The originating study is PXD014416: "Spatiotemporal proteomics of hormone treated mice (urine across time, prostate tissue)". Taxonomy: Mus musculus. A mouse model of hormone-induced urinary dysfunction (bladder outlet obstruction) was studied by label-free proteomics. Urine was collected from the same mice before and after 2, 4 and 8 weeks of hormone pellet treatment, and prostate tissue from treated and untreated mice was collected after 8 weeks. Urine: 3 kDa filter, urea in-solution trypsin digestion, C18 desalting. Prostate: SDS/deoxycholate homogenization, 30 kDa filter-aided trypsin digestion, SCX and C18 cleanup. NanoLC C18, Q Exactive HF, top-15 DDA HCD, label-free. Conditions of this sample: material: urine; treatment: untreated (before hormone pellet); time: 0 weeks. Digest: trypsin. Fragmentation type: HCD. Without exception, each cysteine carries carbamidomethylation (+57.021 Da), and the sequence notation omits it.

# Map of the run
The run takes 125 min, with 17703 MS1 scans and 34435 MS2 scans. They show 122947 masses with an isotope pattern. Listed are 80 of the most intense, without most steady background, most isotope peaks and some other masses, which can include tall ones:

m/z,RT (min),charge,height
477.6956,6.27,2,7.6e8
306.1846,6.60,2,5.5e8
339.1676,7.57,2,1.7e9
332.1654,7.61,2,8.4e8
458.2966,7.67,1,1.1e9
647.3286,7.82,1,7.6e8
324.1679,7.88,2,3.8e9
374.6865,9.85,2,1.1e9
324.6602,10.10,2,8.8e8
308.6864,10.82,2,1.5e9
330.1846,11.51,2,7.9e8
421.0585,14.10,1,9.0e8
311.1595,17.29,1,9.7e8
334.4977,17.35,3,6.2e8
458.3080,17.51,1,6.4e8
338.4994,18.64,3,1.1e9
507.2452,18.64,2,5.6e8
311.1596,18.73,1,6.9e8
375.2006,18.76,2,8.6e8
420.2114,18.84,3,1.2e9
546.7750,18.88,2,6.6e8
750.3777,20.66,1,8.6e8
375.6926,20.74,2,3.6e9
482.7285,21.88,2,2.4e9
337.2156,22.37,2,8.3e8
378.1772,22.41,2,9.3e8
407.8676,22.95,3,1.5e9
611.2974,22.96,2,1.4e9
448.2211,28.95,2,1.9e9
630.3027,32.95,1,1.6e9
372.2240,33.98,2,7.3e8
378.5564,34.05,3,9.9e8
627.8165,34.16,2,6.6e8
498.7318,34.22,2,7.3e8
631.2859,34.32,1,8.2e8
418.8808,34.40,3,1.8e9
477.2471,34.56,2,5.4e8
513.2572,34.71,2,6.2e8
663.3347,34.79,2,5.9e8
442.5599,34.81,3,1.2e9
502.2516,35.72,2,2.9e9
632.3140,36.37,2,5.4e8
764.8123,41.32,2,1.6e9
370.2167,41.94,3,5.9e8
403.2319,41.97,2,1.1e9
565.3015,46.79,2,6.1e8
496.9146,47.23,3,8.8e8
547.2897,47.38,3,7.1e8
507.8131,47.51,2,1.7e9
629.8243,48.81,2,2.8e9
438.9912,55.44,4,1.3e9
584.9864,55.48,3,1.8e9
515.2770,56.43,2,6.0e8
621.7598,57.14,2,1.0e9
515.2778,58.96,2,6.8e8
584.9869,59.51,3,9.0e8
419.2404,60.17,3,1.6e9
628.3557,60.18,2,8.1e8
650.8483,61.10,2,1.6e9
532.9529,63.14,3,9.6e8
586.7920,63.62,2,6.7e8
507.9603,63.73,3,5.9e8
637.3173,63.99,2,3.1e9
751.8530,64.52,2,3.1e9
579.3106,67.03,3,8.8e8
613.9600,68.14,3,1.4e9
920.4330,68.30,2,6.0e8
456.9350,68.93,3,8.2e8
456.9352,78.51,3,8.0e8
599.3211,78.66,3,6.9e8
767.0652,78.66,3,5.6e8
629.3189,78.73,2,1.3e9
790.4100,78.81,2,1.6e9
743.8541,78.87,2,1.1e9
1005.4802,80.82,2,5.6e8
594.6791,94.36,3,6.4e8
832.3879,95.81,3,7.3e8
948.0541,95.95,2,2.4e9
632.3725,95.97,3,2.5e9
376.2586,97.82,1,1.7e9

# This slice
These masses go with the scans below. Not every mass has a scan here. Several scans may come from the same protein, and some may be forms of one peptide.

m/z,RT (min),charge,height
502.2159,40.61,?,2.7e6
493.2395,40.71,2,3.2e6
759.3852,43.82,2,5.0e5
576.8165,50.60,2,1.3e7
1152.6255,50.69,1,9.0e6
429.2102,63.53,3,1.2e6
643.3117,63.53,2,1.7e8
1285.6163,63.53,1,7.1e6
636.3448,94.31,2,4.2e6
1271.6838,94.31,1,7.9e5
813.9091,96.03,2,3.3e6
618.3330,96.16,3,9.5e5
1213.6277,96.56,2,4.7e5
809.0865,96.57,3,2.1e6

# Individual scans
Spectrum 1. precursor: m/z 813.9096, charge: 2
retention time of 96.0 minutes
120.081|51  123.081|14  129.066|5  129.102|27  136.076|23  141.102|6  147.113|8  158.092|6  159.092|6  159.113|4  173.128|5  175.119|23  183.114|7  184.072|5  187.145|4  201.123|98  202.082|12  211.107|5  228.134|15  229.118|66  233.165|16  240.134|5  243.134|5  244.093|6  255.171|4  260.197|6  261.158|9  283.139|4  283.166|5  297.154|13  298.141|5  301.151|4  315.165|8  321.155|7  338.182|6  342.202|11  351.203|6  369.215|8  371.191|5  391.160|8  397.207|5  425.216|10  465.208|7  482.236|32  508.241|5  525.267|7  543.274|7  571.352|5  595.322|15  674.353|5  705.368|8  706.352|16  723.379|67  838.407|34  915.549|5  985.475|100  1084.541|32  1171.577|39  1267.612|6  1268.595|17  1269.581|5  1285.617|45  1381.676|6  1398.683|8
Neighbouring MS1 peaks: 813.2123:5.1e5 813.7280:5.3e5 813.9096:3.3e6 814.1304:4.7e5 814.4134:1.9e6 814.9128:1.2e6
Proposed peptide: DLLNSVFDQLGSYR
Assignment confidence: 0.99
Other candidates: none
Source protein: Kidney androgen-regulated protein (Kap, P61110)
Peak assignments:
y8: 985.475
a2: 201.123
y6: 723.379
b2: 229.118
immonium F: 120.081
y11: 1285.617
y10: 1171.577
y7: 838.407
y4: 482.236
y9: 1084.541
y1: 175.119
immonium Y: 136.076
y11-NH3: 1268.595
y6-NH3: 706.352
y5: 595.322
LN internal: 228.134
LNS-H2O internal: 297.154
NS internal: 202.082
b3: 342.202
y3: 425.216
LNS internal: 315.165
y6-H2O: 705.368
FDQ internal: 391.160
b5: 543.274
b5-H2O: 525.267
y4-NH3: 465.208
y2-NH3: 321.155
y2: 338.182
y11-H2O: 1267.612
DQ internal: 244.093
y12-NH3: 1381.676
y1-NH3: 158.092
b2-H2O: 211.107
NS-H2O internal: 184.072
NSV internal: 301.151
NSV-H2O internal: 283.139

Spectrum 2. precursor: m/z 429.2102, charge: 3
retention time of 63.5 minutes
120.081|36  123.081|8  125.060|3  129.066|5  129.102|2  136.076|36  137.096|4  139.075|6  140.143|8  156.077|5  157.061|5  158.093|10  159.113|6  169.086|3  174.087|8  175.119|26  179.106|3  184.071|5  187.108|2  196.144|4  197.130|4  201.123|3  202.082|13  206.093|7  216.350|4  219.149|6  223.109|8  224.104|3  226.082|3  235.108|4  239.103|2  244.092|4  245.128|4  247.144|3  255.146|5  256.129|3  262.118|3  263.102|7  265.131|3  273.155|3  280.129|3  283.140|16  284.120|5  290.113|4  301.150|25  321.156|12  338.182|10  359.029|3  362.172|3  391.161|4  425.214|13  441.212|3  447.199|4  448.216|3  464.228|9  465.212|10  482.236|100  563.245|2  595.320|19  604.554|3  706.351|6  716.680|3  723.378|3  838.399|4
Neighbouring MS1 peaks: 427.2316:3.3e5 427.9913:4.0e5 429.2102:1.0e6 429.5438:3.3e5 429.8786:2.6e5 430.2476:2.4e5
Compared with scan 1, the neutral mass is about 341.20 Da lighter. The peaks in common include scan 1's y1, y2, y3, y4, y5, y6 and y7. Moved by the same mass: scan 1's b5 to 202.082 (b2 here).
Proposed peptide: NSVFDQLGSYR
Assignment confidence: 0.99
Other candidates: none
Source protein: Kidney androgen-regulated protein (Kap, P61110)
Peak assignments:
y4: 482.236
immonium F: 120.081
immonium Y: 136.076
y1: 175.119
b3: 301.150
y5: 595.320
b3-H2O: 283.140
b2: 202.082
y3: 425.214
y2-NH3: 321.156
y2: 338.182
y4-NH3: 465.212
y1-NH3: 158.093
y4-H2O: 464.228
a2: 174.087
FD internal: 263.102
SV-CO internal: 159.113
y6-NH3: 706.351
VF-CO internal: 219.149
b2-H2O: 184.071
b3-NH3: 284.120
FDQ internal: 391.161
DQ internal: 244.092
y7: 838.399
FD-CO internal: 235.108
a3: 273.155
y6: 723.378
b4: 448.216
VFD internal: 362.172
VF internal: 247.144
b5: 563.245
SV internal: 187.108

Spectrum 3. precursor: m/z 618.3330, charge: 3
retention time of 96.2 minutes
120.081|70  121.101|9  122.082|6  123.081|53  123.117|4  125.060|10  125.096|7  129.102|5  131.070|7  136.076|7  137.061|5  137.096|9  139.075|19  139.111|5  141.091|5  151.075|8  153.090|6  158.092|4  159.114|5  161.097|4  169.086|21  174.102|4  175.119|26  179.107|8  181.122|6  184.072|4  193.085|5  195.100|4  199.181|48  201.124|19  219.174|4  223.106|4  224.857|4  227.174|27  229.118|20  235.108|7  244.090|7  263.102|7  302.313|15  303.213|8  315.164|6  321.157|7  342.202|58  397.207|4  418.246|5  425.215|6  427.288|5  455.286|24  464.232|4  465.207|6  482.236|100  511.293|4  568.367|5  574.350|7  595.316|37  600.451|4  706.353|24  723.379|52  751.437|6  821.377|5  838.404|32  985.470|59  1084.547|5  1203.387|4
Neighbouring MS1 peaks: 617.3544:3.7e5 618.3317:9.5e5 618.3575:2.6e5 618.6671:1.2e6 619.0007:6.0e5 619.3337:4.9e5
Compared with scan 1, the neutral mass is about 226.17 Da heavier. Shared peaks include scan 1's y1, y3, y4, y5, y6, y7, y8 and y9. Shifted by that mass: that scan's b2 to 455.286 (b4 here), b3 to 568.367 (b5 here).
Proposed peptide: IIDLLNSVFDQLGSYR
Assignment confidence: 0.99
Other candidates: none
Source protein: Kidney androgen-regulated protein (Kap, P61110)
Peak assignments:
y4: 482.236
immonium F: 120.081
y8: 985.470
b3: 342.202
y6: 723.379
a2: 199.181
y5: 595.316
y7: 838.404
b2: 227.174
y1: 175.119
b4: 455.286
y6-NH3: 706.353
ID internal: 229.118
ID-CO internal: 201.124
immonium Y: 136.076
FD-CO internal: 235.108
FD internal: 263.102
y2-NH3: 321.157
DQ internal: 244.090
b7-H2O: 751.437
y4-NH3: 465.207
y3: 425.215
LNS internal: 315.164
y7-NH3: 821.377
y9: 1084.547
a4: 427.288
b5: 568.367
y1-NH3: 158.092

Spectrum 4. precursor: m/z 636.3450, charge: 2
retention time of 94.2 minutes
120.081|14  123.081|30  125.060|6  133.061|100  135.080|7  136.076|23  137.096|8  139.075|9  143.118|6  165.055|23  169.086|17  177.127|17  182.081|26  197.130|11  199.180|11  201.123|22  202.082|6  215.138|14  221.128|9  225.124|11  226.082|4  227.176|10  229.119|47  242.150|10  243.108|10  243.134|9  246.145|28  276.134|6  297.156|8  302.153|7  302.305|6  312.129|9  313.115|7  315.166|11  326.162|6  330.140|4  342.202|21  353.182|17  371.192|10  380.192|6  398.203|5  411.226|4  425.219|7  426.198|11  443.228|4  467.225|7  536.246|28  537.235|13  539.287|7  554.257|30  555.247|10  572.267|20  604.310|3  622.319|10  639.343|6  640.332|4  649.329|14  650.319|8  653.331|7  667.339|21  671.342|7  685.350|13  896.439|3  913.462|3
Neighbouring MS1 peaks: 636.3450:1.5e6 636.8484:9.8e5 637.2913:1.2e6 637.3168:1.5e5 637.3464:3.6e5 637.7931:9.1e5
Proposed peptide: ELQNSIIDLLN
Assignment confidence: 0.99
Other candidates: none
Source protein: Kidney androgen-regulated protein (Kap, P61110)
Peak assignments:
y1: 133.061
y2-NH3: 229.119
b5-H2O: 554.257
y2: 246.145
SI internal: 201.123
y3-NH3: 342.202
b6-H2O: 667.339
b5: 572.267
b3-H2O: 353.182
a2: 215.138
b6: 685.350
NSI internal: 315.166
b2-H2O: 225.124
II-CO internal: 199.180
II internal: 227.176
LQ internal: 242.150
b3: 371.192
QN internal: 243.108
b2: 243.134
QNS-H2O internal: 312.129
NSI-H2O internal: 297.156
b4-H2O: 467.225
NS internal: 202.082
LQNS internal: 443.228
QNS internal: 330.140
b8: 913.462
b8-NH3: 896.439

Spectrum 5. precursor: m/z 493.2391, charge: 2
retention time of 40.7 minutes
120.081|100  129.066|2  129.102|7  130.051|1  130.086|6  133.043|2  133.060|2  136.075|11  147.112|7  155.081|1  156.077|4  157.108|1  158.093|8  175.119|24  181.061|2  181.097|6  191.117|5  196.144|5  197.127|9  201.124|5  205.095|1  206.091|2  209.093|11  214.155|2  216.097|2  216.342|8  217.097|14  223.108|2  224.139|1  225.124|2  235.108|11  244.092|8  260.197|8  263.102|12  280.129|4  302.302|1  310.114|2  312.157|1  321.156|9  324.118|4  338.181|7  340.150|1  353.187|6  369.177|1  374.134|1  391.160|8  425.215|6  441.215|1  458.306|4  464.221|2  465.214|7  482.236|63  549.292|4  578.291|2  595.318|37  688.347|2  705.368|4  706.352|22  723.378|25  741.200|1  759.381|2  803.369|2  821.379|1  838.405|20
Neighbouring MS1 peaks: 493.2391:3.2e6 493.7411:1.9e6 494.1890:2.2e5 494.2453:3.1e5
Compared with scan 2, this peptide measures about 300.15 Da lighter. The peaks in common include that scan's y1, y2, y3, y4, y5, y6 and y7. Shifted by that mass: scan 2's b5 to 263.102 (b2 here).
Proposed peptide: FDQLGSYR
Assignment confidence: 0.99
Other candidates: none
Source protein: Kidney androgen-regulated protein (Kap, P61110)
Peak assignments:
immonium F: 120.081
y4: 482.236
y5: 595.318
y6: 723.378
y1: 175.119
y6-NH3: 706.352
y7: 838.405
b2: 263.102
immonium Y: 136.075
a2: 235.108
y2-NH3: 321.156
y1-NH3: 158.093
b3: 391.160
DQ internal: 244.092
y4-NH3: 465.214
y2: 338.181
y3: 425.215
y6-H2O++: 353.187
y6-H2O: 705.368
y5-NH3: 578.291
DQ-CO internal: 216.097
y4-H2O: 464.221
b3-NH3: 374.134
y7-NH3: 821.379
y1-H2O: 157.108

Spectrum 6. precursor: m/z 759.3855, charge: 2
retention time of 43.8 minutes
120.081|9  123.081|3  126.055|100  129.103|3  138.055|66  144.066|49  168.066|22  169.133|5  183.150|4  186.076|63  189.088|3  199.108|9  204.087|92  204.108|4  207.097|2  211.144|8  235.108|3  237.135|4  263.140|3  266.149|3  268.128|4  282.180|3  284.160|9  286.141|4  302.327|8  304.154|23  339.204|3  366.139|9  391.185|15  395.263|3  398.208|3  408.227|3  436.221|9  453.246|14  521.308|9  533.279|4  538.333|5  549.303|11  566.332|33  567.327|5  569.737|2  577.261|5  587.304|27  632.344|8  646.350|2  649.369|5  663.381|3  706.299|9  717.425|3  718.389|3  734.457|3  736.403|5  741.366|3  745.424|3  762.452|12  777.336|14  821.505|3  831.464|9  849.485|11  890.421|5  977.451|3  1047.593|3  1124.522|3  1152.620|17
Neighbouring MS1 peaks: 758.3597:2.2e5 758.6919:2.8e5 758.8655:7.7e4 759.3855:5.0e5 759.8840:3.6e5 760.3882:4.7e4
Proposed peptide: IPLAGNPVSPTS and O-linked sugar of composition HexNAc1Hex1 (+365.132 Da), position not fixed by the fragments
Assignment confidence: 0.90
Other candidates: none
Source protein: Kidney androgen-regulated protein (Kap, P61110)
Peak assignments:
ox HexNAc: 204.087
ox HexNAc fragment: 138.055
ox HexNAc-H2O: 186.076
ox HexNAc fragment: 144.066
b6: 566.332
y6: 587.304
y3: 304.154
ox HexNAc-2H2O: 168.066
Y0: 1152.620
y4: 391.185
PLAGN internal: 453.246
b8: 762.452
b9: 849.485
b6-NH3: 549.303
b9-H2O: 831.464
ox HexHexNAc: 366.139
PT internal: 199.108
PVS internal: 284.160
b2: 211.144
a6: 538.333
a2: 183.150
y3-H2O: 286.141
a8: 734.457
PVS-H2O internal: 266.149
PLA internal: 282.180
PLAG internal: 339.204
b7: 663.381
b4: 395.263
y2-H2O: 189.088
b11: 1047.593
b8-NH3: 745.424
y2: 207.097
b7-NH3: 646.350

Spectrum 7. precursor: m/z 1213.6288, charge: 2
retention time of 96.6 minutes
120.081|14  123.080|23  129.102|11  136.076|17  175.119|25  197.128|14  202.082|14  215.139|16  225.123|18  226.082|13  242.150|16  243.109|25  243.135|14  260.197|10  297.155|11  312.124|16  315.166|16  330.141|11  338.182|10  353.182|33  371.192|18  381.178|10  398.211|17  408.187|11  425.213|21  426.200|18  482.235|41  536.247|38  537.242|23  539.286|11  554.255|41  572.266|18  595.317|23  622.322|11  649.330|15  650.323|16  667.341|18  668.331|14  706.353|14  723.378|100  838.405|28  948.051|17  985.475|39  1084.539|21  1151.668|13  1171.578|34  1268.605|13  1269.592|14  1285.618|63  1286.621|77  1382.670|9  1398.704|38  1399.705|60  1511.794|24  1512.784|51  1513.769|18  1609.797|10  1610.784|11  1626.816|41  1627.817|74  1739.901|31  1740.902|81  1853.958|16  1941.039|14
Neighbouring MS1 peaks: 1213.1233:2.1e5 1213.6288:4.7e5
Proposed peptide: ELQNSIIDLLNSVFDQLGSYR at M+2
Assignment confidence: 0.99
Other candidates: none
Source protein: Kidney androgen-regulated protein (Kap, P61110)
Peak assignments:
y6: 723.378
y15 isotope: 1740.902
y11 isotope: 1286.621
y14 isotope: 1627.817
y11: 1285.618
y12 isotope: 1399.705
y13 isotope: 1512.784
y4: 482.235
b5-H2O: 554.255
y14: 1626.816
y8: 985.475
y12: 1398.704
y10: 1171.578
b3-H2O: 353.182
y15: 1739.901
y7: 838.405
QN internal: 243.109
y1: 175.119
y13: 1511.794
y5: 595.317
y9: 1084.539
y3: 425.213
b2-H2O: 225.123
b3: 371.192
b6-H2O: 667.341
b5: 572.266
immonium Y: 136.076
NSI internal: 315.166
a2: 215.139
LQ internal: 242.150
y6-NH3: 706.353
NS internal: 202.082
b2: 243.135
immonium F: 120.081
b6-NH3: 668.331
y11-NH3: 1268.605
y3-NH3: 408.187
NSI-H2O internal: 297.155
QNS internal: 330.141
y14-NH3: 1609.797
y2: 338.182

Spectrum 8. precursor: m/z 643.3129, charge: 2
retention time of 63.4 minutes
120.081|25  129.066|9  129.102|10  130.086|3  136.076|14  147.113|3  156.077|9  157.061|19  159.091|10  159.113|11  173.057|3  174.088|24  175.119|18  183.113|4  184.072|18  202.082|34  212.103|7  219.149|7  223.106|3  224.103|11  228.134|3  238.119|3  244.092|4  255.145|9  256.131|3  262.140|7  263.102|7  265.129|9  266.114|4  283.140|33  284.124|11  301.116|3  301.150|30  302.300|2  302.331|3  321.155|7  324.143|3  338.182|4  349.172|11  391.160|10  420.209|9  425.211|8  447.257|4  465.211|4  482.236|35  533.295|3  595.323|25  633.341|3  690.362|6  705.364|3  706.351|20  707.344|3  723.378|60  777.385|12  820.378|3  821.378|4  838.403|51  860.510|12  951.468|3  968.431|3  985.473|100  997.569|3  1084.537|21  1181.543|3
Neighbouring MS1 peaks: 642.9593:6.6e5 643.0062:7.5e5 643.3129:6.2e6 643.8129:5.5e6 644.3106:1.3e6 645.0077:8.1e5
Same neutral mass as scan 2, at another charge and at about the same time. The peaks in common include scan 2's b3, y1, y2, y3, y4, y5, y6 and y7.
Proposed peptide: NSVFDQLGSYR
Assignment confidence: 0.99
Other candidates: none
Source protein: Kidney androgen-regulated protein (Kap, P61110)
Peak assignments:
y8: 985.473
y6: 723.378
y7: 838.403
y4: 482.236
b2: 202.082
b3-H2O: 283.140
b3: 301.150
y5: 595.323
immonium F: 120.081
a2: 174.088
y9: 1084.537
y6-NH3: 706.351
y1: 175.119
b2-H2O: 184.072
immonium Y: 136.076
b3-NH3: 284.124
FDQ internal: 391.160
y3: 425.211
y2-NH3: 321.155
FD internal: 263.102
DQ internal: 244.092
y2: 338.182
y7-NH3: 821.378
y4-NH3: 465.211
y6-H2O: 705.364

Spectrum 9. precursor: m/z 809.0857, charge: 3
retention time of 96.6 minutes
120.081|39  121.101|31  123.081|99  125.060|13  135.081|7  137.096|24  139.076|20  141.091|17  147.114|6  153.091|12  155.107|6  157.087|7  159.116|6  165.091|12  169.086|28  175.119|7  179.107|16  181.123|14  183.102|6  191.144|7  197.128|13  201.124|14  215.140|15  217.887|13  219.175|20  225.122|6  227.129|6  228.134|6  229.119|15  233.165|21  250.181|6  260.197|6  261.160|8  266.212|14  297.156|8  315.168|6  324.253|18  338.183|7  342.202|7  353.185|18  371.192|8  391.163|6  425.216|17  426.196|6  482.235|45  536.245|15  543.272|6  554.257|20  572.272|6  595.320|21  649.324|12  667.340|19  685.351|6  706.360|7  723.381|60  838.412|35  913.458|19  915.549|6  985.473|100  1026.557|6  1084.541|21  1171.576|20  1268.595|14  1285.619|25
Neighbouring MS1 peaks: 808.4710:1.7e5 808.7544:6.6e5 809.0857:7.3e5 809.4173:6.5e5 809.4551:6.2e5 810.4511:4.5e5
Proposed peptide: ELQNSIIDLLNSVFDQLGSYR at M+1
Assignment confidence: 0.99
Other candidates: none
Source protein: Kidney androgen-regulated protein (Kap, P61110)
Peak assignments:
y8: 985.473
y6: 723.381
y4: 482.235
immonium F: 120.081
y7: 838.412
y11: 1285.619
y5: 595.320
y9: 1084.541
y10: 1171.576
b5-H2O: 554.257
b6-H2O: 667.340
b8: 913.458
b3-H2O: 353.185
y3: 425.216
ID internal: 229.119
a2: 215.140
y11-NH3: 1268.595
SI internal: 201.124
NSI-H2O internal: 297.156
b3: 371.192
IID internal: 342.202
y6-NH3: 706.360
y1: 175.119
y2: 338.183
NSI internal: 315.168
b5: 572.272
FDQ internal: 391.163
b9: 1026.557
b6: 685.351
b2-H2O: 225.122
LN internal: 228.134

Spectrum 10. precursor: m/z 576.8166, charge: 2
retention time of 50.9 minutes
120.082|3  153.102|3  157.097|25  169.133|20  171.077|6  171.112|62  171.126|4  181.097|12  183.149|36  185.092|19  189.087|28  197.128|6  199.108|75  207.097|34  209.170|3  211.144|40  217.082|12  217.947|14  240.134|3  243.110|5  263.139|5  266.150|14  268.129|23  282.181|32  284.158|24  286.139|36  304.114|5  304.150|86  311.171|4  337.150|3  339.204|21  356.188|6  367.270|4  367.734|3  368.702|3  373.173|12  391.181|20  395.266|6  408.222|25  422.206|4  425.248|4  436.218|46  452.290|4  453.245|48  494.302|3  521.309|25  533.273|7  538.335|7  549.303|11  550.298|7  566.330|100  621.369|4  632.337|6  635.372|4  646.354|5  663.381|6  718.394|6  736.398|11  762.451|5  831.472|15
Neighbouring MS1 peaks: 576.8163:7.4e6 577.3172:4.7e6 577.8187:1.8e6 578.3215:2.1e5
Proposed peptide: IPLAGNPVSPTS
Assignment confidence: 0.99
Other candidates: none
Source protein: Kidney androgen-regulated protein (Kap, P61110)
Peak assignments:
b6: 566.330
y3: 304.150
PT internal: 199.108
PT-CO internal: 171.112
PLAGN internal: 453.245
b2: 211.144
a2: 183.149
y3-H2O: 286.139
y2: 207.097
PLA internal: 282.181
y2-H2O: 189.087
SP-CO internal: 157.097
PVS internal: 284.158
PLAG internal: 339.204
PV-CO internal: 169.133
y4: 391.181
SP internal: 185.092
b9-H2O: 831.472
PVS-H2O internal: 266.150
PT-H2O internal: 181.097
y4-H2O: 373.173
b6-NH3: 549.303
PLAGNP internal: 550.298
a6: 538.335
b7: 663.381
b4: 395.266
PV internal: 197.128
b7-NH3: 646.354
AGN internal: 243.110
b8: 762.451
b5: 452.290
NPV internal: 311.171
a4: 367.270

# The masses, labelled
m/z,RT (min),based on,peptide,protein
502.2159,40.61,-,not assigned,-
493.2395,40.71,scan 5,FDQLGSYR,Kap
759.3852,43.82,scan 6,"IPLAGNPVSPTS and O-linked sugar of composition HexNAc1Hex1 (+365.132 Da), position not fixed by the fragments",Kap
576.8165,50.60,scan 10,IPLAGNPVSPTS,Kap
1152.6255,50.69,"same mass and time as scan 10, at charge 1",IPLAGNPVSPTS,Kap
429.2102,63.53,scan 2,NSVFDQLGSYR,Kap
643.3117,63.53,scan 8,NSVFDQLGSYR,Kap
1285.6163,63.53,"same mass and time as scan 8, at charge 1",NSVFDQLGSYR,Kap
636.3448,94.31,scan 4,ELQNSIIDLLN,Kap
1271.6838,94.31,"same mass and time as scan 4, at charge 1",ELQNSIIDLLN,Kap
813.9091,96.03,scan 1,DLLNSVFDQLGSYR,Kap
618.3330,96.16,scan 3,IIDLLNSVFDQLGSYR,Kap
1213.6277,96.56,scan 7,ELQNSIIDLLNSVFDQLGSYR at M+2,Kap
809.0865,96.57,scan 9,ELQNSIIDLLNSVFDQLGSYR at M+1,Kap

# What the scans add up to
- Scans 1, 2, 3, 4, 5, 6, 7, 8, 9 and 10: 7 peptides of Kidney androgen-regulated protein (Kap, P61110). These scans cover residues 30-50 and 110-121 of its 121 residues.